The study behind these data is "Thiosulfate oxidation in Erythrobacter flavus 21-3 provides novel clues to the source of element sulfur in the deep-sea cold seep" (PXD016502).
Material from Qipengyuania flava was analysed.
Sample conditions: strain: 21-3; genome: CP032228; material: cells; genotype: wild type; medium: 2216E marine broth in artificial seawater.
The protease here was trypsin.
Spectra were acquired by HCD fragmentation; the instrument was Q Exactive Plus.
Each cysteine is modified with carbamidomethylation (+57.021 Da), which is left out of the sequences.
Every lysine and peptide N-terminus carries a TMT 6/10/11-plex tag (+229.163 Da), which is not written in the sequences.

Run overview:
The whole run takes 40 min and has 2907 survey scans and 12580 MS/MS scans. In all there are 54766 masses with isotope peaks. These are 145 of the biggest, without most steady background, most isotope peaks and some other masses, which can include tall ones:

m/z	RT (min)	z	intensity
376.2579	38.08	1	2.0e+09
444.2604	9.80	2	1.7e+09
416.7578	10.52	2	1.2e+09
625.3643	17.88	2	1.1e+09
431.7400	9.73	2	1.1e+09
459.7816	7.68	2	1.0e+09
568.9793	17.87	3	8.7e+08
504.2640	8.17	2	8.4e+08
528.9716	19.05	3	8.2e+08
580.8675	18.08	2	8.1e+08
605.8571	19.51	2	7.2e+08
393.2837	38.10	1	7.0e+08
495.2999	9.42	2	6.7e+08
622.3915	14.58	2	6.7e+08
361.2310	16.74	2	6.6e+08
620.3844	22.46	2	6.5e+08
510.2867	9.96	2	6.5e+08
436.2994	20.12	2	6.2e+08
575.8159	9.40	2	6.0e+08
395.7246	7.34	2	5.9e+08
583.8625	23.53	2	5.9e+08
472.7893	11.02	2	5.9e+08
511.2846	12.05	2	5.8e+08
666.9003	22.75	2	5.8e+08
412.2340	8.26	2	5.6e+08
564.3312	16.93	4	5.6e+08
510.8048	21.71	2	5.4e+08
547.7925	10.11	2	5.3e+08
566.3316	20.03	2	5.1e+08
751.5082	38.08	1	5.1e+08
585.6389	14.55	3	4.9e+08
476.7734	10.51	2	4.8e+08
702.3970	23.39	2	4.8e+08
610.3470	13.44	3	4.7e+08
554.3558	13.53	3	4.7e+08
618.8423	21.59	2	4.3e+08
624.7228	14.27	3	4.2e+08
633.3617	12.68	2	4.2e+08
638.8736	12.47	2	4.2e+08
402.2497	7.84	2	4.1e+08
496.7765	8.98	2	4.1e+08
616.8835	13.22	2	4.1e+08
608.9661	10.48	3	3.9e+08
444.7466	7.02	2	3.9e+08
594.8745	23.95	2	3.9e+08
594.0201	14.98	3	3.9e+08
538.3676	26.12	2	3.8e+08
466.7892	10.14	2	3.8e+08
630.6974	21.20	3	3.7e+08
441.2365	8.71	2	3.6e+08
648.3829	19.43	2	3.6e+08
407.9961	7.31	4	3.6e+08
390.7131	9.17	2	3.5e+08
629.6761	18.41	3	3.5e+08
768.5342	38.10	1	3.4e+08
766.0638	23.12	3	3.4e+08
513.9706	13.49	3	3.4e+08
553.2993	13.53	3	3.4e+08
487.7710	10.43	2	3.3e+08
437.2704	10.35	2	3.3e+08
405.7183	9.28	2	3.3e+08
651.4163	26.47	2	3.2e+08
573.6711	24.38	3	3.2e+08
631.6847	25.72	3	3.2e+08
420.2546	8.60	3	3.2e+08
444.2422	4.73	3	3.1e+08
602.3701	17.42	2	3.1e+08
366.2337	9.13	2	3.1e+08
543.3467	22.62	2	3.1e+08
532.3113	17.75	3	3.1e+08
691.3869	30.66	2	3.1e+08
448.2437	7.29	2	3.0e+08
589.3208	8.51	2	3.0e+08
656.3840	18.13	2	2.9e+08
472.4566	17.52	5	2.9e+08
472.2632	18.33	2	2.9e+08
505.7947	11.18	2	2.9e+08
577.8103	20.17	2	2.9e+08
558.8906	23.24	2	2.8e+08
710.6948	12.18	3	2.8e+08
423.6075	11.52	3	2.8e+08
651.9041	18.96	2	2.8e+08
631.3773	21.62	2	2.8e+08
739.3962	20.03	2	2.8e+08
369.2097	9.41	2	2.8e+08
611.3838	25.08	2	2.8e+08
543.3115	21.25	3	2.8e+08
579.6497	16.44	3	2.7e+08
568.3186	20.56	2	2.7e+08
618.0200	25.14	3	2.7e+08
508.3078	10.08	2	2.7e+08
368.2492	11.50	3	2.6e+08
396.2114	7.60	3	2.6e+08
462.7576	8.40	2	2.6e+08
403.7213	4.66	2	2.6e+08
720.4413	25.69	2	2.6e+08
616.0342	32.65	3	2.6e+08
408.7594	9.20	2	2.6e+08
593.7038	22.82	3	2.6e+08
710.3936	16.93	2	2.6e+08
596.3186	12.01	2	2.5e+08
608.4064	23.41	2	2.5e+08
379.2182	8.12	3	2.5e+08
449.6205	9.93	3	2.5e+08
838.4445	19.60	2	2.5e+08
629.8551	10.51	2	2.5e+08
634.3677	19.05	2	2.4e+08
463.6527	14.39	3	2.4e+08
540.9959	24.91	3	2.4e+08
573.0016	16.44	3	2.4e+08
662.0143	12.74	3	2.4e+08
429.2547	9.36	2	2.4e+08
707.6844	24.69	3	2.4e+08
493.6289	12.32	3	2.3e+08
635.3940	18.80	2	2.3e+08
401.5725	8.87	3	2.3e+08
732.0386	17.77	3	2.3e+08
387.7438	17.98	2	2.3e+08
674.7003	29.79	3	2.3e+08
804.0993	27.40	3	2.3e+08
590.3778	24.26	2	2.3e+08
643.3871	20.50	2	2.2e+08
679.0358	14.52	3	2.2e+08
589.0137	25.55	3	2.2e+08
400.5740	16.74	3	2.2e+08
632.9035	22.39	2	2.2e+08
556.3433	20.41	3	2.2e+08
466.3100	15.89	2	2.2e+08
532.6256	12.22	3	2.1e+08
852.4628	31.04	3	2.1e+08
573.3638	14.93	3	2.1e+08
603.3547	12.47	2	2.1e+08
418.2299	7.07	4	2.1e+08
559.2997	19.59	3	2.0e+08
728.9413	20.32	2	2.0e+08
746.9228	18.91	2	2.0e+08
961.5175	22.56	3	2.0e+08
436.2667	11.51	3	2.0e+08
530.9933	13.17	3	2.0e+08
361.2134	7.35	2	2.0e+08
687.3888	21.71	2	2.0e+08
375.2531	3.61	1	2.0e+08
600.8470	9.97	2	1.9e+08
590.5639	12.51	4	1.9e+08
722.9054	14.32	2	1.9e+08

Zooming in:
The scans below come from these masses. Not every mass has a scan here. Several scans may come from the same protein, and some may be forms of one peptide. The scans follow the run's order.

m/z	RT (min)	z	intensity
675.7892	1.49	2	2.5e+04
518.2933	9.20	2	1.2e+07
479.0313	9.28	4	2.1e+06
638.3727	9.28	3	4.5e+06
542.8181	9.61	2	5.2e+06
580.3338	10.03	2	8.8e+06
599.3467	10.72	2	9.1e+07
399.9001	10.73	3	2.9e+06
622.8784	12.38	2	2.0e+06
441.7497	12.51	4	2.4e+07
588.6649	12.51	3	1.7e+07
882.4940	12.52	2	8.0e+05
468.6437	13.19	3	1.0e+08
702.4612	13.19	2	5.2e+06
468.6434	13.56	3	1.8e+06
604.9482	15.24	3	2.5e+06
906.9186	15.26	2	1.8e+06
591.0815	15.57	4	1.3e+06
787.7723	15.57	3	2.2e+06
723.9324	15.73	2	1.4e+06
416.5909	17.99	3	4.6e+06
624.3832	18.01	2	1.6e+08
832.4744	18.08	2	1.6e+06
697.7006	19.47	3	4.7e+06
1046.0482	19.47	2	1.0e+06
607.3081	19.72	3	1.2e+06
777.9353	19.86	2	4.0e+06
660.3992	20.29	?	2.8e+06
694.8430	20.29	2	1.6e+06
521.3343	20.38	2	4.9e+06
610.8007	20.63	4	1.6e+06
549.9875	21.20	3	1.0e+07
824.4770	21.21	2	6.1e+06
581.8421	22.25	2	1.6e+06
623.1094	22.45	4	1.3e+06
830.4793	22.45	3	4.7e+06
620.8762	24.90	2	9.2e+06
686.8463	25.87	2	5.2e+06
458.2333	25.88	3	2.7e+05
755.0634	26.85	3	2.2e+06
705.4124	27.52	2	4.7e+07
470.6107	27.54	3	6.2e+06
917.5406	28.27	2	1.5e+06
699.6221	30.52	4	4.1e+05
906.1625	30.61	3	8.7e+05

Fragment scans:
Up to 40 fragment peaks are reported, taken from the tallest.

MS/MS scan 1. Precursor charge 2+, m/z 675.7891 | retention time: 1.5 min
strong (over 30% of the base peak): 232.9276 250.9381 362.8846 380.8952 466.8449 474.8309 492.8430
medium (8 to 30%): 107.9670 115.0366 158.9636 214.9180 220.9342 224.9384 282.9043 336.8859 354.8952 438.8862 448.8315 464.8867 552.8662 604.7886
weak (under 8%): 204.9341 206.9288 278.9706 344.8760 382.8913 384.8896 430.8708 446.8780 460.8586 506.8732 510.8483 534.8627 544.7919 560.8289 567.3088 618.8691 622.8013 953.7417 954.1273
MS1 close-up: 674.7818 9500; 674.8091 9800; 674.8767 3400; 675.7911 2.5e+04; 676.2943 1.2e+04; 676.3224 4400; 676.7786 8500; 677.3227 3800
Best match: no reliable match

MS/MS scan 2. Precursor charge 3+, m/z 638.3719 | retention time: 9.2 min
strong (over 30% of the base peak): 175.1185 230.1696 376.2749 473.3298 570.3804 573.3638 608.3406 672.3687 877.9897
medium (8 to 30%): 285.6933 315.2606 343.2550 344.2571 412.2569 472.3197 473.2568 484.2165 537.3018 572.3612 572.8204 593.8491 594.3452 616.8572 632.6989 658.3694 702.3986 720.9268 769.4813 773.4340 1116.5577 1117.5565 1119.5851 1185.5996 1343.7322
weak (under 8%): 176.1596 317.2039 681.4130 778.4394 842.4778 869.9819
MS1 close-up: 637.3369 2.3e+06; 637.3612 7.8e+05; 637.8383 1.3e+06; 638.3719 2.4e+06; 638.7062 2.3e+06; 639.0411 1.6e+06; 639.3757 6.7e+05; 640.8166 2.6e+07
Best match: QDGKGEAAQPPK (0.99)
Identified fragments: 230.17 (whole tag); 285.69 (y_3²⁺); 376.27 (y_1); 473.26 (b_2); 473.33 (y_2); 537.30 (b_6²⁺); 570.38 (y_3); 572.82 (b_7²⁺); 608.34 (b_8²⁺); 632.70 (precursor-NH3³⁺); 672.37 (b_9²⁺); 681.41 (y_4-NH3); 720.93 (y_10²⁺); 769.48 (y_5); 778.44 (y_11²⁺); 1343.73 (b_9)

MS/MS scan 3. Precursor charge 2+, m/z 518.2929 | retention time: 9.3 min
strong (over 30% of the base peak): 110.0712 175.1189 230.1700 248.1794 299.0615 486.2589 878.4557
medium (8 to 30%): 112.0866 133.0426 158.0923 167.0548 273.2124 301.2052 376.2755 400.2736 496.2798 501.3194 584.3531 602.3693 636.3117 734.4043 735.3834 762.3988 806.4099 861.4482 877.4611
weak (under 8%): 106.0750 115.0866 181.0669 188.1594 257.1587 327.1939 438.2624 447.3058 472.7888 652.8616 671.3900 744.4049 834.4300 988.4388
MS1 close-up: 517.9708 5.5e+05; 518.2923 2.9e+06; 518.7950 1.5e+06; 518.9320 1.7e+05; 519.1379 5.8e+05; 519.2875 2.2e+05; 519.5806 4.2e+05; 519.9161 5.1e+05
Best match: AVTTCVR (0.99)
Identified fragments: 112.09 (imm. R-NH3); 133.04 (imm. C(cam)); 158.09 (y_1-NH3); 175.12 (y_1); 230.17 (whole tag); 257.16 (y_2-NH3); 273.21 (a_1); 301.21 (b_1); 400.27 (b_2); 501.32 (b_3); 584.35 (b_4-H2O); 602.37 (b_4); 636.31 (y_5); 734.40 (a_5); 735.38 (y_6); 762.40 (b_5)

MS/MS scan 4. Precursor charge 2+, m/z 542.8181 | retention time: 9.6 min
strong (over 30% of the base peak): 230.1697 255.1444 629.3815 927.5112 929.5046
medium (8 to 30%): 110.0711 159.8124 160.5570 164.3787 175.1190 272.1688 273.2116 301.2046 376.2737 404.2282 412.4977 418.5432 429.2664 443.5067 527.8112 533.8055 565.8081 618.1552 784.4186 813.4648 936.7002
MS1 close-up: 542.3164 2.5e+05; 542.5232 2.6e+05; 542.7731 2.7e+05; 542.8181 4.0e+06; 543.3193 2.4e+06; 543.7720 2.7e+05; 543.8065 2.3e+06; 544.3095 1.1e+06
Best match: AQLSPSPR (0.98)
Identified fragments: 175.12 (y_1); 230.17 (whole tag); 255.14 (y_2-NH3); 272.17 (y_2); 273.21 (a_1); 301.20 (b_1); 429.27 (b_2); 533.81 (precursor-H2O²⁺); 629.38 (b_4); 784.42 (y_7); 813.46 (b_6)

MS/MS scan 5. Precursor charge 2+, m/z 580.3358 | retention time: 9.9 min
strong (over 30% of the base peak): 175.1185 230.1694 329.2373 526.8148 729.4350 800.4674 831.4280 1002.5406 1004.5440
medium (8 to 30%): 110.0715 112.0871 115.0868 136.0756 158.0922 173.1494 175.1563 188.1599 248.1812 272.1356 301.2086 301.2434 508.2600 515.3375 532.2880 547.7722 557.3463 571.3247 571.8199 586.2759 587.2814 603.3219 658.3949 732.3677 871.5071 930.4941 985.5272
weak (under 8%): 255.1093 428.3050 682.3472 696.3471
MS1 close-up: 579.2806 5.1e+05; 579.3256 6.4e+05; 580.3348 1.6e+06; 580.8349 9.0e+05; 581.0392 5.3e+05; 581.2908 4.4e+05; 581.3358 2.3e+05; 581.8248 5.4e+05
Best match: VVETAAANR (0.99)
Identified fragments: 112.09 (imm. R-NH3); 158.09 (y_1-NH3); 175.12 (y_1); 230.17 (whole tag); 272.14 (y_2-NH3); 301.24 (a_1); 329.24 (b_1); 428.31 (b_2); 557.35 (b_3); 571.32 (precursor-H2O²⁺); 571.82 (precursor-NH3²⁺); 603.32 (y_6); 658.39 (b_4); 729.44 (b_5); 732.37 (y_7); 800.47 (b_6); 831.43 (y_8); 871.51 (b_7)

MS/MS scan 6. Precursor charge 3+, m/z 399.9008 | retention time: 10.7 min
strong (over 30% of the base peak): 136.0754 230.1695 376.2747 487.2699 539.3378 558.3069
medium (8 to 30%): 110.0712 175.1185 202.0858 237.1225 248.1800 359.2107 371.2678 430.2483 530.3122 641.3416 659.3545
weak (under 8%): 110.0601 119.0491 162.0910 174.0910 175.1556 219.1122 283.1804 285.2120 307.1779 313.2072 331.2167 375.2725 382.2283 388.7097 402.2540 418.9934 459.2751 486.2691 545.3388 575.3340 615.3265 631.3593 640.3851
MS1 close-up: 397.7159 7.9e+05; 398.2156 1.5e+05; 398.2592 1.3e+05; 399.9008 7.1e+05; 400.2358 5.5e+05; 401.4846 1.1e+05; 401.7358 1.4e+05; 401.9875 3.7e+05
Best match: EAGATYK (0.99)
Identified fragments: 136.08 (imm. Y); 230.17 (whole tag); 331.22 (a_1); 359.21 (b_1); 376.27 (y_1); 402.25 (a_2); 430.25 (b_2); 459.28 (a_3); 487.27 (b_3); 530.31 (a_4); 539.34 (y_2); 558.31 (b_4); 631.36 (a_5); 640.39 (y_3); 641.34 (b_5-H2O); 659.35 (b_5)

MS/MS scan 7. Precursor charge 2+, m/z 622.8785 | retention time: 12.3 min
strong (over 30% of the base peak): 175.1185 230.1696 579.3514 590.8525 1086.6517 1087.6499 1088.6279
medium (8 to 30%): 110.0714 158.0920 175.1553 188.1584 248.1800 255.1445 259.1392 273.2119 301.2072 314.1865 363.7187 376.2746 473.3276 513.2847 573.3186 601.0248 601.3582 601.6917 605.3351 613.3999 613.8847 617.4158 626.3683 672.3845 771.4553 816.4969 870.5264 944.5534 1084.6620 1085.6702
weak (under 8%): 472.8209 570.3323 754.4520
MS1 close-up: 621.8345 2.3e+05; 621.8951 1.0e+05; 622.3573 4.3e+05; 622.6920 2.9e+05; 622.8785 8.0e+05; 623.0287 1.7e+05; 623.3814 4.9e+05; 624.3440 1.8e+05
Best match: AQSGVVVVTR (0.99)
Identified fragments: 158.09 (y_1-NH3); 175.12 (y_1); 230.17 (whole tag); 259.14 (y_2-NH3); 273.21 (a_1); 301.21 (b_1); 573.32 (b_4); 672.38 (b_5); 771.46 (b_6); 816.50 (y_8); 870.53 (b_7); 944.55 (y_9)

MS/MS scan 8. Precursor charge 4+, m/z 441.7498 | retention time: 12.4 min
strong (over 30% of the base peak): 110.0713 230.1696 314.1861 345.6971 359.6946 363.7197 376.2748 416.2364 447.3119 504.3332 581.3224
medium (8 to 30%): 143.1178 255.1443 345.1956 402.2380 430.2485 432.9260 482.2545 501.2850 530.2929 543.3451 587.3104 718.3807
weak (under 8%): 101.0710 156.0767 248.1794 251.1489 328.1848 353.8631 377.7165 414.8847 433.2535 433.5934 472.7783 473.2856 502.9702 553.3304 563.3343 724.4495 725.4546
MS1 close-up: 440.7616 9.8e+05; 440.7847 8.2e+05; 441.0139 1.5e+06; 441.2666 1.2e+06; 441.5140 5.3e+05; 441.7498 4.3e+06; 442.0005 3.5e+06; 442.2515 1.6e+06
Best match: DHVHILDNSGAK (0.99)
Identified fragments: 110.07 (imm. H); 230.17 (whole tag); 251.15 (internal HI); 345.20 (b_1); 353.86 (b_7³⁺); 359.69 (b_4²⁺); 376.27 (y_1); 416.24 (b_5²⁺); 447.31 (y_2); 472.78 (b_6²⁺); 482.25 (b_2); 504.33 (y_3); 530.29 (b_7²⁺); 553.33 (a_3); 581.32 (b_3); 587.31 (b_8²⁺); 718.38 (b_4)

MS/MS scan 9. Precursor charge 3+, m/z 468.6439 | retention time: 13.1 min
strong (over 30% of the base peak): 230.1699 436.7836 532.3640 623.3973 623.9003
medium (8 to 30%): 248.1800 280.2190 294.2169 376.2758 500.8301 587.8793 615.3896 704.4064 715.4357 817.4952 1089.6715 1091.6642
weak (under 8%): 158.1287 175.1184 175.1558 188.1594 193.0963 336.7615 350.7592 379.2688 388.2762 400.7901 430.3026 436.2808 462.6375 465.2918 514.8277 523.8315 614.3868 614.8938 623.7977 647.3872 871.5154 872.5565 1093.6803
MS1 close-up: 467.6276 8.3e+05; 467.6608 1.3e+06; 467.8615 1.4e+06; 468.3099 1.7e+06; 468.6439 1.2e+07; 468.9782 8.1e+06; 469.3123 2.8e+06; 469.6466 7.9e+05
Best match: KLGDGVK (0.99)
Identified fragments: 230.17 (whole tag); 294.22 (b_1²⁺); 350.76 (b_2²⁺); 376.28 (y_1); 379.27 (b_3²⁺); 436.78 (b_4²⁺); 462.64 (precursor-H2O³⁺); 465.29 (b_5²⁺); 514.83 (b_6²⁺); 532.36 (y_3); 647.39 (y_4); 704.41 (y_5); 817.50 (y_6); 872.56 (b_4)

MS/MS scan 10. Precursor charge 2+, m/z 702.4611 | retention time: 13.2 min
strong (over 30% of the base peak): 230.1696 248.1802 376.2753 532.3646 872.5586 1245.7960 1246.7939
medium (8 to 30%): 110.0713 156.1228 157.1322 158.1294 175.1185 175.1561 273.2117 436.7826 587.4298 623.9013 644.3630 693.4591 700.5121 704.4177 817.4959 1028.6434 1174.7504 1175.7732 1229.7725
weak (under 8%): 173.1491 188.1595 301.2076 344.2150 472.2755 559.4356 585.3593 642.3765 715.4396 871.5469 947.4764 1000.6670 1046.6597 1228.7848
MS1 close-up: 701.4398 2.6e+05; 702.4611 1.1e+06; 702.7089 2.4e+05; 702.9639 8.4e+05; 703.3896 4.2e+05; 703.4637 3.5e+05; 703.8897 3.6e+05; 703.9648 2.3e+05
Same neutral mass as scan 9, at another charge and at about the same time. The peaks in common include scan 9's b_4, b_4²⁺, y_1, y_3, y_5 and y_6.
Best match: KLGDGVK (0.95)
Identified fragments: 230.17 (whole tag); 376.28 (y_1); 436.78 (b_4²⁺); 532.36 (y_3); 559.44 (a_1); 587.43 (b_1); 693.46 (precursor-H2O²⁺); 700.51 (b_2); 704.42 (y_5); 817.50 (y_6); 872.56 (b_4); 1028.64 (b_6)

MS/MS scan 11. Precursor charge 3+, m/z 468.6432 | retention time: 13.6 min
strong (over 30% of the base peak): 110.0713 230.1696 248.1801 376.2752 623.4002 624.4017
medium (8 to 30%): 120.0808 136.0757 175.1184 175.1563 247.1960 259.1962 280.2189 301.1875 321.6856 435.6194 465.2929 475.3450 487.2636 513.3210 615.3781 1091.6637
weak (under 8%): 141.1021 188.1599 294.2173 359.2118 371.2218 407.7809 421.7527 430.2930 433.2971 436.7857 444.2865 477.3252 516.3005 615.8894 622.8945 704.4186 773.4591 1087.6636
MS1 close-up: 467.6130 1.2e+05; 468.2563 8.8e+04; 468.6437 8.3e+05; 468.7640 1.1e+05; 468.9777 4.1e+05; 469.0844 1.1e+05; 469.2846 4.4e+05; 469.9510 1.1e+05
Same neutral mass as scan 10, at another charge and at about the same time. Recurring here: scan 10's b_4²⁺, y_1 and y_5.
Best match: KLGDGVK (0.85)
Identified fragments: 230.17 (whole tag); 294.22 (b_1²⁺); 376.28 (y_1); 436.79 (b_4²⁺); 465.29 (b_5²⁺); 475.35 (y_2); 704.42 (y_5)

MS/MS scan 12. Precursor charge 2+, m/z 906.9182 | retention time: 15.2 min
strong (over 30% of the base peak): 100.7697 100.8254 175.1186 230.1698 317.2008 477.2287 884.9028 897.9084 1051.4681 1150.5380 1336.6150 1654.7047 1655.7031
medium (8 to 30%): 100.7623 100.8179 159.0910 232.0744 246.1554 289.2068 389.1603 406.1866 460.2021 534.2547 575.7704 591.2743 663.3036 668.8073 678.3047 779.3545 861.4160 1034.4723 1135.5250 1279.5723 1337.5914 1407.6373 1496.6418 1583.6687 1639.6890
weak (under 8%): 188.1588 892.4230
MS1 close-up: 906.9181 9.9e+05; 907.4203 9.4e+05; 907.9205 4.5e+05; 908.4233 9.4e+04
Best match: SCGGSTGTNVWACAR (0.99)
Identified fragments: 159.09 (imm. W); 175.12 (y_1); 230.17 (whole tag); 232.07 (internal AC); 246.16 (y_2); 289.21 (a_1); 317.20 (b_1); 389.16 (y_3-NH3); 406.19 (y_3); 460.20 (y_4-NH3); 477.23 (b_2); 534.25 (b_3); 591.27 (b_4); 663.30 (y_5); 668.81 (y_13²⁺); 678.30 (b_5); 779.35 (b_6); 897.91 (precursor-H2O²⁺); 1034.47 (y_9); 1051.47 (b_9); 1135.53 (y_10); 1150.54 (b_10); 1279.57 (y_12); 1336.62 (b_11); 1407.64 (b_12); 1496.64 (y_14)

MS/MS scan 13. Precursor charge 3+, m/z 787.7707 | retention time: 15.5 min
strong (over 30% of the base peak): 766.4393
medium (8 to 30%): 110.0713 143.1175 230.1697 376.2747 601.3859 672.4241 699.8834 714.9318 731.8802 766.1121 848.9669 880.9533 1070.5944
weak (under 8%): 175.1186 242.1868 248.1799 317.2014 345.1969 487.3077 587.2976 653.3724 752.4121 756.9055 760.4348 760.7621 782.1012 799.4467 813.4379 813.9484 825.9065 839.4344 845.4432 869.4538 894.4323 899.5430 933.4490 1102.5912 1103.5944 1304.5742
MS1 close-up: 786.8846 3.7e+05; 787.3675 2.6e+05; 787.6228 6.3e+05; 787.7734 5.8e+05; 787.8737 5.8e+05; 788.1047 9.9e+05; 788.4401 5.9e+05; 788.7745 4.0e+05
Best match: DM(+15.99)IVNDKGDNIAPQK (0.90)
Identified fragments: 230.17 (whole tag); 317.20 (a_1); 345.20 (b_1); 376.27 (y_1); 487.31 (y_2-NH3); 587.30 (b_3-H2O); 601.39 (y_3); 672.42 (y_4); 714.93 (y_9²⁺); 731.88 (b_9²⁺); 766.44 (precursor-CH4SO³⁺); 782.10 (precursor-NH3³⁺); 845.44 (b_11²⁺); 869.45 (b_6-CH4SO); 880.95 (b_12²⁺); 899.54 (y_6); 933.45 (b_6)

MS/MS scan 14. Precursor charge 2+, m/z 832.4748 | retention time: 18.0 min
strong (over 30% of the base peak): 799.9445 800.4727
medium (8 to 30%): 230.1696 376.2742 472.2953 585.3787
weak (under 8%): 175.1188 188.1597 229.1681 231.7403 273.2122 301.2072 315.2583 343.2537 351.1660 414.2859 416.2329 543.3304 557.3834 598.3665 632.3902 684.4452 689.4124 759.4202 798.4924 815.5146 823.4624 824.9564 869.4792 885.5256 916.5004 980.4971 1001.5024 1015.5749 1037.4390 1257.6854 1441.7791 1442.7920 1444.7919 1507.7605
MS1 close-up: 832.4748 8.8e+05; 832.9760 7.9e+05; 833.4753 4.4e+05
Best match: IEIVGGSM(+15.99)GAQK (0.99)
Identified fragments: 230.17 (whole tag); 315.26 (a_1); 343.25 (b_1); 376.27 (y_1); 472.30 (b_2); 557.38 (a_3); 585.38 (b_3); 632.39 (y_4); 684.45 (b_4); 798.49 (b_6); 800.47 (precursor-CH4SO²⁺); 823.46 (precursor-H2O²⁺); 885.53 (b_7); 916.50 (y_8-CH4SO); 980.50 (y_8); 1015.57 (y_9-CH4SO)

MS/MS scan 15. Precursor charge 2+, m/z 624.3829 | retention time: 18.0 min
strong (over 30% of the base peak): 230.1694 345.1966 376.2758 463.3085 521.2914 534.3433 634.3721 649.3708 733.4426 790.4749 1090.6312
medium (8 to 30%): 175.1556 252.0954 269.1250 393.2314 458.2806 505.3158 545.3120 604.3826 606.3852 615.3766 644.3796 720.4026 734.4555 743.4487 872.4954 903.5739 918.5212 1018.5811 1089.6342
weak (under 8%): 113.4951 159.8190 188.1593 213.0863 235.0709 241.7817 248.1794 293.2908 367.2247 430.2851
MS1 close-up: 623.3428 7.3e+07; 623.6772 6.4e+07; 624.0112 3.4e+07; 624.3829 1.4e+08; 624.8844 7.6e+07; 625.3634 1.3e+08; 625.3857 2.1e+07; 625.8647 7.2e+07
Best match: DLSVVEK (0.99)
Identified fragments: 230.17 (whole tag); 345.20 (b_1); 376.28 (y_1); 430.29 (a_2); 458.28 (b_2); 505.32 (y_2); 545.31 (b_3); 604.38 (y_3); 615.38 (precursor-H2O²⁺); 644.38 (b_4); 743.45 (b_5); 790.47 (y_5); 872.50 (b_6); 903.57 (y_6)
Probable co-eluting peptide: YQIVGQTEADASK (3+), giving 463.31 (y_2); 521.29 (b_2); 534.34 (y_3); 634.37 (b_3); 649.37 (y_4); 720.40 (y_5); 733.44 (b_4); 918.52 (b_6)

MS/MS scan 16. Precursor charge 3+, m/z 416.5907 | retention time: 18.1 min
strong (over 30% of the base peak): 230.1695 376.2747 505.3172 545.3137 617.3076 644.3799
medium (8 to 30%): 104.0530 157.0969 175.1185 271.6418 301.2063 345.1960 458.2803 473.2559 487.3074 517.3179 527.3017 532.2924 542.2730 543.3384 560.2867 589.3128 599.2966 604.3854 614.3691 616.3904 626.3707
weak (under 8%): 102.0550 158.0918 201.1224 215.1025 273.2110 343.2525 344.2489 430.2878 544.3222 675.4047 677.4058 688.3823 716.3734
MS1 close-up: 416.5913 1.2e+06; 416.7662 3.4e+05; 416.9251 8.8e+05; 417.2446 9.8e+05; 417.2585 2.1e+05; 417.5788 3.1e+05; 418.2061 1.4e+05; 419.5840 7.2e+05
The same neutral mass as scan 15, at another charge and at about the same time. The peaks in common include scan 15's b_1, b_2, b_3, b_4, y_1, y_2 and y_3.
Best match: DLSVVEK (0.99)
Identified fragments: 102.06 (imm. E); 201.12 (internal LS); 230.17 (whole tag); 345.20 (b_1); 376.27 (y_1); 430.29 (a_2); 458.28 (b_2); 487.31 (y_2-H2O); 505.32 (y_2); 517.32 (a_3); 527.30 (b_3-H2O); 545.31 (b_3); 604.39 (y_3); 626.37 (b_4-H2O); 644.38 (b_4)

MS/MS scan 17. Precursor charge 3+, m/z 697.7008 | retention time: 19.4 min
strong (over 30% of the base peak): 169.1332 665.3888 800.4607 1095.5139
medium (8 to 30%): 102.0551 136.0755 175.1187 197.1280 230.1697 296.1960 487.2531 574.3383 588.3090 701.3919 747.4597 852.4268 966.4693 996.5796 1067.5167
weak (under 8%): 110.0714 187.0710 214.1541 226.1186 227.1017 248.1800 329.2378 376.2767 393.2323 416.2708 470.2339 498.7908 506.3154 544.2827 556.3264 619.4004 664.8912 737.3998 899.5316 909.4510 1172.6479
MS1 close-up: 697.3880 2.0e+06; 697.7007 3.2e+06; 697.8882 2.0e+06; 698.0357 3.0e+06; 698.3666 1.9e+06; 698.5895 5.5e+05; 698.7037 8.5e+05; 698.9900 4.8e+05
Best match: VSASYDGGEPVVLTPQSR (0.99)
Identified fragments: 102.06 (imm. E); 136.08 (imm. Y); 169.13 (internal PV-CO); 175.12 (y_1); 187.07 (internal GE); 197.13 (internal PV); 226.12 (internal PQ); 227.10 (internal EP); 230.17 (whole tag); 296.20 (internal PVV); 329.24 (b_1); 416.27 (b_2); 470.23 (y_4-NH3); 498.79 (y_9²⁺); 556.33 (b_4-H2O); 574.34 (b_4); 588.31 (y_5); 701.39 (y_6); 737.40 (b_5); 800.46 (y_7); 852.43 (b_6); 899.53 (y_8); 909.45 (b_7); 966.47 (b_8); 996.58 (y_9); 1067.52 (a_9); 1095.51 (b_9)

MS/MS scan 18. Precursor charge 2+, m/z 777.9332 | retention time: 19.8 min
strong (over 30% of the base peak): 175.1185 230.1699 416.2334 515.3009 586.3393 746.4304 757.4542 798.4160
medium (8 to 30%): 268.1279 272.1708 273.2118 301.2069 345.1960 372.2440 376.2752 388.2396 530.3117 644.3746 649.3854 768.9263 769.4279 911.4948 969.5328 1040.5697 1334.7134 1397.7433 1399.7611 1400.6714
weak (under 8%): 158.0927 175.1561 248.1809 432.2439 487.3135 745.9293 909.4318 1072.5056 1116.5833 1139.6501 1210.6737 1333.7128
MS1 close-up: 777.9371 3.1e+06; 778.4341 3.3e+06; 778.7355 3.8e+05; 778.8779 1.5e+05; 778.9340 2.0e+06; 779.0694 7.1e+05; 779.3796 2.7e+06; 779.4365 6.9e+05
Best match: DAVAPDIPSTLAR (0.99)
Identified fragments: 158.09 (y_1-NH3); 175.12 (y_1); 230.17 (whole tag); 345.20 (b_1); 388.24 (a_2); 416.23 (b_2); 515.30 (b_3); 586.34 (b_4); 644.37 (y_6); 757.45 (y_7); 768.93 (precursor-H2O²⁺); 769.43 (precursor-NH3²⁺); 798.42 (b_6); 911.49 (b_7); 969.53 (y_9); 1040.57 (y_10); 1210.67 (y_12)

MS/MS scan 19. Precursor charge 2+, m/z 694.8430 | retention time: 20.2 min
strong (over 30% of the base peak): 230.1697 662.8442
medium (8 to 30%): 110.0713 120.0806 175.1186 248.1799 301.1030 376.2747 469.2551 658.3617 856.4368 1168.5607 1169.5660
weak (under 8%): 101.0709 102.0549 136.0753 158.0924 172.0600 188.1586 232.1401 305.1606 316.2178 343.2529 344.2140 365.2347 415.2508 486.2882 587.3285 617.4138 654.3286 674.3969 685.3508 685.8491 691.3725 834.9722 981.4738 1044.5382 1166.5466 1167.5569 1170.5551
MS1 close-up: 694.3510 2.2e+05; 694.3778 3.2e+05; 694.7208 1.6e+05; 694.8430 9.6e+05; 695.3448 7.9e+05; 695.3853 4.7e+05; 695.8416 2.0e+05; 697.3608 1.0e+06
Best match: NAATAM(+15.99)DFFR (0.99)
Identified fragments: 120.08 (imm. F); 158.09 (y_1-NH3); 175.12 (y_1); 230.17 (whole tag); 305.16 (y_2-NH3); 316.22 (a_1); 344.21 (b_1); 415.25 (b_2); 469.26 (y_3); 486.29 (b_3); 587.33 (b_4); 658.36 (b_5); 662.84 (precursor-CH4SO²⁺); 685.85 (precursor-H2O²⁺); 856.44 (b_7-CH4SO); 981.47 (y_9-CH4SO)

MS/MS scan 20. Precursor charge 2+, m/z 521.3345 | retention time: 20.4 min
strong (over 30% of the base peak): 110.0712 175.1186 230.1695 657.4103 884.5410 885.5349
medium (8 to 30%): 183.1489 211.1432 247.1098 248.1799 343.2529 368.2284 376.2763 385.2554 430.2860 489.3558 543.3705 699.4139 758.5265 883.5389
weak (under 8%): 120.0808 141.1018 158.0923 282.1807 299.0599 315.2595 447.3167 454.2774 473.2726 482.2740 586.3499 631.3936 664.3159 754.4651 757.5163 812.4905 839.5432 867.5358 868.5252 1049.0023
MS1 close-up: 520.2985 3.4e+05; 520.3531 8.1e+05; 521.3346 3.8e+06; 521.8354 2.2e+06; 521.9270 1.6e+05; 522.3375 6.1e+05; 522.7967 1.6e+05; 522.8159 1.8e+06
Best match: LSLNPIR (0.99)
Identified fragments: 158.09 (y_1-NH3); 175.12 (y_1); 183.15 (internal PI-CO); 211.14 (internal PI); 230.17 (whole tag); 315.26 (a_1); 343.25 (b_1); 368.23 (y_3-NH3); 385.26 (y_3); 430.29 (b_2); 482.27 (y_4-NH3); 543.37 (b_3); 657.41 (b_4); 699.41 (y_6); 754.47 (b_5)

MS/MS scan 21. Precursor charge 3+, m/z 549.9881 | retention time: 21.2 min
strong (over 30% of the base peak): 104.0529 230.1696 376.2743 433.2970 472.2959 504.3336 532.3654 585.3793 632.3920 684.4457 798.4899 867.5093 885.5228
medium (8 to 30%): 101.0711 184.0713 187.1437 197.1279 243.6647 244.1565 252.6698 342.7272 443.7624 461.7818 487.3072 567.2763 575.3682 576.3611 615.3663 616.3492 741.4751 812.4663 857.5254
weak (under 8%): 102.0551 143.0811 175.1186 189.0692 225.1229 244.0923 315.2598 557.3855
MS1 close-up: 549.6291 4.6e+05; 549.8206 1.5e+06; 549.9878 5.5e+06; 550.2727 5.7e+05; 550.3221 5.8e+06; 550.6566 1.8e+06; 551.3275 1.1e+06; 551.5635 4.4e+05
Relative to scan 14, this peptide measures about 15.99 Da lighter. The peaks in common include scan 14's b_2, b_3, b_4, b_6, b_7, y_1 and y_4.
Best match: IEIVGGSMGAQK (0.99)
Identified fragments: 101.07 (imm. Q); 102.06 (imm. E); 104.05 (imm. M); 189.07 (internal MG); 230.17 (whole tag); 244.16 (y_2-NH3²⁺); 252.67 (y_2²⁺); 315.26 (a_1); 376.27 (y_1); 472.30 (b_2); 487.31 (y_2-NH3); 504.33 (y_2); 557.39 (a_3); 575.37 (y_3); 585.38 (b_3); 615.37 (y_4-NH3); 632.39 (y_4); 684.45 (b_4); 741.48 (b_5); 798.49 (b_6); 857.53 (a_7); 867.51 (b_7-H2O); 885.52 (b_7)

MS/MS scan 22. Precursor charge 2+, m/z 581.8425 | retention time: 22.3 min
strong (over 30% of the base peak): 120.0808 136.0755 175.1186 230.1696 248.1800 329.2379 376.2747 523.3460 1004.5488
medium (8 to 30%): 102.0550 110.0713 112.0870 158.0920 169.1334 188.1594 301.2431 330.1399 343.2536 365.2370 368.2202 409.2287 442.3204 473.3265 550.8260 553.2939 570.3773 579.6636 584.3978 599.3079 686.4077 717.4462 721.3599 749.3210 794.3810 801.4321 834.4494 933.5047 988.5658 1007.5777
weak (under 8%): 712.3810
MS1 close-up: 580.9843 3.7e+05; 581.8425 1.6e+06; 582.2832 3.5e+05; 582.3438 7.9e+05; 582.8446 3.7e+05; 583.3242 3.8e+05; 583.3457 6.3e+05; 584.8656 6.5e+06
Best match: VIGAFVGDR (0.99)
Identified fragments: 112.09 (imm. R-NH3); 120.08 (imm. F); 158.09 (y_1-NH3); 175.12 (y_1); 230.17 (whole tag); 301.24 (a_1); 329.24 (b_1); 330.14 (y_3-NH3); 442.32 (b_2); 570.38 (b_4); 717.45 (b_5); 721.36 (y_7); 834.45 (y_8); 988.57 (b_8)

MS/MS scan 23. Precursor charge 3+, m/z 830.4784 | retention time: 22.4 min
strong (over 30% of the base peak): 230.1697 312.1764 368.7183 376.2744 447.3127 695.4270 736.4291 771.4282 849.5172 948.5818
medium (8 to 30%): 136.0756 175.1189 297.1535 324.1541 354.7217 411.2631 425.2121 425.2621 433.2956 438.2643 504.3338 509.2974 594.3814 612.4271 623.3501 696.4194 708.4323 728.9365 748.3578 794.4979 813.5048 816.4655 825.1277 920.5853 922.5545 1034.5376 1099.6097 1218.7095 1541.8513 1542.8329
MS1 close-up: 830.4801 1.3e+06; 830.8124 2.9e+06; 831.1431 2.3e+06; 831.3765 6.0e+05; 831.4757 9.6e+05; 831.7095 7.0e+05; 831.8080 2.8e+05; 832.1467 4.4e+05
Best match: AHANLLVPPEPAQQVTFAK (0.99)
Identified fragments: 230.17 (whole tag); 297.15 (internal PAQ); 312.18 (b_4²⁺); 324.15 (internal PPE); 368.72 (b_5²⁺); 376.27 (y_1); 425.21 (internal PAQQ); 425.26 (b_6²⁺); 438.26 (b_2); 447.31 (y_2); 509.30 (b_3); 594.38 (y_3); 623.35 (b_4); 695.43 (y_4); 708.43 (a_5); 736.43 (b_5); 771.43 (y_12²⁺); 794.50 (y_5); 849.52 (b_6); 920.59 (a_7); 922.55 (y_6); 948.58 (b_7); 1218.71 (y_9); 1541.85 (y_12)

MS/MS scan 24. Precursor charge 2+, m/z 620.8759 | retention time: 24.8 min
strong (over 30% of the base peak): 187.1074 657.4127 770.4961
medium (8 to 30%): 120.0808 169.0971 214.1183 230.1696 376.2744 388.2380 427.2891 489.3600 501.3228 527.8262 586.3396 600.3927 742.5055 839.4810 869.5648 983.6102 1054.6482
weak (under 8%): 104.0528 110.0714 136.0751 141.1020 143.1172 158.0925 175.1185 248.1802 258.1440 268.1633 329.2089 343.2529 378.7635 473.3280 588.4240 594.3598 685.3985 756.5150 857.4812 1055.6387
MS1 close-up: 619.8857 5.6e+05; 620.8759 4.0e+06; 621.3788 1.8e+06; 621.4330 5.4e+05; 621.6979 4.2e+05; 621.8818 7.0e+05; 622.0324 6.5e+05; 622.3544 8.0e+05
Best match: GTIVGLVNAPA (0.99)
Identified fragments: 169.10 (y_2-H2O); 187.11 (y_2); 214.12 (internal VN); 230.17 (whole tag); 258.14 (y_3); 388.24 (b_2); 473.33 (a_3); 501.32 (b_3); 600.39 (b_4); 657.41 (b_5); 742.51 (a_6); 770.50 (b_6); 869.56 (b_7); 983.61 (b_8); 1054.65 (b_9)

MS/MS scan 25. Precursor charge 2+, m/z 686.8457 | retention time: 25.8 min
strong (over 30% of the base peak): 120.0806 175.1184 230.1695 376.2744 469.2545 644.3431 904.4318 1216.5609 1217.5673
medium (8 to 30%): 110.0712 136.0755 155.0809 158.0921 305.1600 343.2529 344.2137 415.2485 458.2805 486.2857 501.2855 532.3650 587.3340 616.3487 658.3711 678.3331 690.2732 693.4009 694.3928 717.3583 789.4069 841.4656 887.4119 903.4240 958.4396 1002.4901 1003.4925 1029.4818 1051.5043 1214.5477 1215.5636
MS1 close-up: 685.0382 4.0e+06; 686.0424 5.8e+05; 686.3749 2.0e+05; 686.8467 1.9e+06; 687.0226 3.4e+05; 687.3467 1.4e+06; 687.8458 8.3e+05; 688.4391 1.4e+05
Compared with scan 19, the neutral mass is about 15.99 Da lighter. Shared peaks include that scan's b_1, b_2, b_3, b_4, b_5, y_1 and y_3.
Best match: NAATAMDFFR (0.99)
Identified fragments: 120.08 (imm. F); 158.09 (y_1-NH3); 175.12 (y_1); 230.17 (whole tag); 305.16 (y_2-NH3); 344.21 (b_1); 415.25 (b_2); 469.25 (y_3); 486.29 (b_3); 587.33 (b_4); 658.37 (b_5); 678.33 (precursor-NH3²⁺); 789.41 (b_6); 887.41 (y_7); 904.43 (b_7); 958.44 (y_8); 1029.48 (y_9); 1051.50 (b_8)

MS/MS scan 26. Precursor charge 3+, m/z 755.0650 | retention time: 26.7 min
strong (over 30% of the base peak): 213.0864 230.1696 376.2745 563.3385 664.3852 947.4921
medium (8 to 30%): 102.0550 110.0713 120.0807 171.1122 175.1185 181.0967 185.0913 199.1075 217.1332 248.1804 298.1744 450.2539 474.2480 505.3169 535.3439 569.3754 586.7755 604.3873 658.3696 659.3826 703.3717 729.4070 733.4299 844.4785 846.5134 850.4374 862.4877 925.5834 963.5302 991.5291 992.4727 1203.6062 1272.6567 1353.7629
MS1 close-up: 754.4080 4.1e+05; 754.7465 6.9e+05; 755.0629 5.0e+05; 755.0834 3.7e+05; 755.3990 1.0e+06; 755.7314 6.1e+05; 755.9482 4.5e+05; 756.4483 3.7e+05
Best match: YGITPTEPDIPFGQTIER (0.99)
Identified fragments: 102.06 (imm. E); 120.08 (imm. F); 171.11 (internal GI); 175.12 (y_1); 181.10 (internal TP-H2O); 185.09 (internal PD-CO); 199.11 (internal TP); 213.09 (internal PD); 230.17 (whole tag); 450.25 (b_2); 474.25 (y_8²⁺); 535.34 (a_3); 563.34 (b_3); 664.39 (b_4); 703.37 (y_6); 844.48 (b_6-H2O); 850.44 (y_7); 862.49 (b_6); 947.49 (y_8); 963.53 (a_7); 991.53 (b_7); 1203.61 (b_9); 1272.66 (y_11)

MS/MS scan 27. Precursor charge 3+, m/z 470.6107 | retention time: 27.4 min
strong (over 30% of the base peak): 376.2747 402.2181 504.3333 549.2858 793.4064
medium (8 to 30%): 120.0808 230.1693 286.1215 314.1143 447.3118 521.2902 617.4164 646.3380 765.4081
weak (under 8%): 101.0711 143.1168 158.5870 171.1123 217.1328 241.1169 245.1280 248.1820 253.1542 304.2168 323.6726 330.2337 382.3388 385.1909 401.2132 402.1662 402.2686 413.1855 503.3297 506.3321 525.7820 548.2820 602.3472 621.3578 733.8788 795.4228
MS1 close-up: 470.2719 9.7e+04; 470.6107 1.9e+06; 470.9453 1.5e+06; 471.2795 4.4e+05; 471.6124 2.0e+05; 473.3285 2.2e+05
Best match: GDFPFLGAK (0.99)
Identified fragments: 120.08 (imm. F); 143.12 (internal LG-CO); 171.11 (internal LG); 217.13 (internal FP-CO); 230.17 (whole tag); 245.13 (internal FP); 376.27 (y_1); 402.22 (b_2); 447.31 (y_2); 504.33 (y_3); 521.29 (a_3); 549.29 (b_3); 617.42 (y_4); 646.34 (b_4); 765.41 (a_5); 793.41 (b_5)

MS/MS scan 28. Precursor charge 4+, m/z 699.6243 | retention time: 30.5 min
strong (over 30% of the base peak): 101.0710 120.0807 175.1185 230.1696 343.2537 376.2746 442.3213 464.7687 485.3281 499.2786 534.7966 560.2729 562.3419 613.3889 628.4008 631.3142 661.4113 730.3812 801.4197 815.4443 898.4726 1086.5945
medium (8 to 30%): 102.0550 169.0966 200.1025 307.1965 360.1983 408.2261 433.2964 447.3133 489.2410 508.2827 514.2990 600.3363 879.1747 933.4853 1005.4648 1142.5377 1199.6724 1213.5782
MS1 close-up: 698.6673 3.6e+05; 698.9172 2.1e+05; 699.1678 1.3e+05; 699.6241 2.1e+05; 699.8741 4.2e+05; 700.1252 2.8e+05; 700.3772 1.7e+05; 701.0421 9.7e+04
Best match: AALQSDISALIAAQADEPAVAAEANR (0.99)
Identified fragments: 101.07 (imm. Q); 102.06 (imm. E); 169.10 (internal PA); 175.12 (y_1); 200.10 (internal AQ); 230.17 (whole tag); 360.20 (y_3); 485.33 (b_3); 489.24 (y_4); 560.27 (y_5); 613.39 (b_4); 631.31 (y_6); 730.38 (y_7); 801.42 (y_8); 815.44 (b_6); 898.47 (y_9); 1086.59 (b_9); 1142.54 (y_11); 1199.67 (b_10); 1213.58 (y_12)

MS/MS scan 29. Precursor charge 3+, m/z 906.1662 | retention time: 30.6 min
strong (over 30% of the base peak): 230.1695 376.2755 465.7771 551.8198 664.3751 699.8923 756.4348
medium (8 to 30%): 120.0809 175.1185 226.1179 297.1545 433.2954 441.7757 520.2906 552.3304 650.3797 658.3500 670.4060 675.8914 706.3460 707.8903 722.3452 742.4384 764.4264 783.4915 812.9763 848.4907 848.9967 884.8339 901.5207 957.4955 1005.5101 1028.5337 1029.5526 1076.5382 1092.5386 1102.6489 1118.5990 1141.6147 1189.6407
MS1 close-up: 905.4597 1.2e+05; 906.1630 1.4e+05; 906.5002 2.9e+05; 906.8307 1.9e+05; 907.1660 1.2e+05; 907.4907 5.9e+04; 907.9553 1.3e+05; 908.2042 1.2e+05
Best match: MKPDTAPQALLAAIDADTM(+15.99)LR (0.99)
Identified fragments: 175.12 (y_1); 226.12 (internal PQ); 230.17 (whole tag); 297.15 (internal APQ); 465.78 (b_4²⁺); 551.82 (b_6²⁺); 658.35 (y_6-CH4SO); 664.38 (b_8²⁺); 699.89 (b_9²⁺); 722.35 (y_6); 756.43 (b_10²⁺); 812.98 (b_11²⁺); 848.49 (b_12²⁺); 849.00 (b_12²⁺+i); 884.83 (precursor-CH4SO³⁺); 957.50 (y_9-CH4SO); 1028.53 (y_10-CH4SO); 1092.54 (y_10); 1141.61 (b_18²⁺)

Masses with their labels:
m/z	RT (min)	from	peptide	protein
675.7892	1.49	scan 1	unknown	-
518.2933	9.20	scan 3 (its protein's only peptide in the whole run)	AVTTCVR	Uncharacterized protein (A0A5P6N8P8) (rests on one peptide)
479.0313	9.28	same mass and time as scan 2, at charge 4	QDGKGEAAQPPK	Uncharacterized protein (A0A3T1CGK8)
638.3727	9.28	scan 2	QDGKGEAAQPPK	Uncharacterized protein (A0A3T1CGK8)
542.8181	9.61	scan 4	AQLSPSPR	Glycoside hydrolase family 97 protein (A0A5P6NC21)
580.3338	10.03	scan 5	VVETAAANR	Glycoside hydrolase family 97 protein (A0A5P6NC21)
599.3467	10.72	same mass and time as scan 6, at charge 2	EAGATYK	rplJ
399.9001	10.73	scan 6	EAGATYK	rplJ
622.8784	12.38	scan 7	AQSGVVVVTR	rplJ
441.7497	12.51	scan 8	DHVHILDNSGAK	AMP-dependent synthetase (A0A3T1CF03)
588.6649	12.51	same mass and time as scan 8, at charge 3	DHVHILDNSGAK	AMP-dependent synthetase (A0A3T1CF03)
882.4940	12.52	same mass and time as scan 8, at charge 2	DHVHILDNSGAK	AMP-dependent synthetase (A0A3T1CF03)
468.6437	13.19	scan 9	KLGDGVK	AMP-dependent synthetase (A0A3T1CF03)
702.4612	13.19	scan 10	KLGDGVK	AMP-dependent synthetase (A0A3T1CF03)
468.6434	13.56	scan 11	KLGDGVK	AMP-dependent synthetase (A0A3T1CF03)
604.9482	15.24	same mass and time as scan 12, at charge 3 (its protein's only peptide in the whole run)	SCGGSTGTNVWACAR	cds1 (rests on one peptide)
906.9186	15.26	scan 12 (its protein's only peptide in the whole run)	SCGGSTGTNVWACAR	cds1 (rests on one peptide)
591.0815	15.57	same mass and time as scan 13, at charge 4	DM(+15.99)IVNDKGDNIAPQK	AMP-dependent synthetase (A0A3T1CF03)
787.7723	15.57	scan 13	DM(+15.99)IVNDKGDNIAPQK	AMP-dependent synthetase (A0A3T1CF03)
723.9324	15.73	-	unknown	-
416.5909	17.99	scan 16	DLSVVEK	AMP-dependent synthetase (A0A3T1CF03)
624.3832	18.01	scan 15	DLSVVEK	AMP-dependent synthetase (A0A3T1CF03)
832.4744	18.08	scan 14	IEIVGGSM(+15.99)GAQK	rplJ
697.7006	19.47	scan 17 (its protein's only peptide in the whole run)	VSASYDGGEPVVLTPQSR	Heme lyase CcmF/NrfE family subunit (A0A5P6NBL9) (rests on one peptide)
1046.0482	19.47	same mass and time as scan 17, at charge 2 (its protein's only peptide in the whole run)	VSASYDGGEPVVLTPQSR	Heme lyase CcmF/NrfE family subunit (A0A5P6NBL9) (rests on one peptide)
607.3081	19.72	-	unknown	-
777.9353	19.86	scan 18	DAVAPDIPSTLAR	Glycoside hydrolase family 97 protein (A0A5P6NC21)
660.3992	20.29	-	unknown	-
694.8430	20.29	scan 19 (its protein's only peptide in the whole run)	NAATAM(+15.99)DFFR	kup (rests on one peptide)
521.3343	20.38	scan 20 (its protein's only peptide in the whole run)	LSLNPIR	Site-2 protease family protein (A0A222ET50) (rests on one peptide)
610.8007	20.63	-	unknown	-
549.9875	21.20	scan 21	IEIVGGSMGAQK	rplJ
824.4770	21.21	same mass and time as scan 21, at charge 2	IEIVGGSMGAQK	rplJ
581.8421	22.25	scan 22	VIGAFVGDR	Uncharacterized protein (A0A3T1CGK8)
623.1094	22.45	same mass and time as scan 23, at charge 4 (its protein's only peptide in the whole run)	AHANLLVPPEPAQQVTFAK	WalW protein (A0A3T1CHX1) (rests on one peptide)
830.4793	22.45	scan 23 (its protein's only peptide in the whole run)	AHANLLVPPEPAQQVTFAK	WalW protein (A0A3T1CHX1) (rests on one peptide)
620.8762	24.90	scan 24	GTIVGLVNAPA	rplJ
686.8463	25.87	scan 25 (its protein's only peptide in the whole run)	NAATAMDFFR	kup (rests on one peptide)
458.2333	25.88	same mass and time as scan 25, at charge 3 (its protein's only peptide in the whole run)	NAATAMDFFR	kup (rests on one peptide)
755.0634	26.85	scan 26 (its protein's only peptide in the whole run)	YGITPTEPDIPFGQTIER	Pyridine nucleotide-disulfide oxidoreductase (A0A5P6N9Z7) (rests on one peptide)
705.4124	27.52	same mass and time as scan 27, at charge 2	GDFPFLGAK	AMP-dependent synthetase (A0A3T1CF03)
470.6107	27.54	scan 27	GDFPFLGAK	AMP-dependent synthetase (A0A3T1CF03)
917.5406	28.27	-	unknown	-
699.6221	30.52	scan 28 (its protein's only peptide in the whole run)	AALQSDISALIAAQADEPAVAAEANR	Chain-length determining protein (A0A3T1CJ42) (rests on one peptide)
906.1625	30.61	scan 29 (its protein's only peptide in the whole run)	MKPDTAPQALLAAIDADTM(+15.99)LR	Acetylornithine deacetylase (A0A3T1CKC2) (rests on one peptide)

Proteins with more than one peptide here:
- Scans 2 and 22: 2 peptides of Uncharacterized protein (EKJ_09560, A0A3T1CGK8, Qipengyuania flava). These scans cover residues 5-13 and 62-73 of its 85 residues.
- Scans 4, 5 and 18: 3 peptides of Glycoside hydrolase family 97 protein (D0Y83_09705, A0A5P6NC21, Qipengyuania flava). These scans cover residues 228-235, 443-451 and 522-534 of its 678 residues.
- Scans 6, 7, 14, 21 and 24: 4 peptides of Large ribosomal subunit protein uL10 (rplJ, A0A222ERX4, Qipengyuania flava). These scans cover residues 18-27, 45-51, 103-114 and 134-144 of its 171 residues.
- Scans 8, 9, 10, 11, 13, 15, 16 and 27: 5 peptides of AMP-dependent synthetase (EKJ_04070, A0A3T1CF03, Qipengyuania flava). These scans cover residues 23-31, 101-112, 322-328, 466-480 and 551-557 of its 600 residues.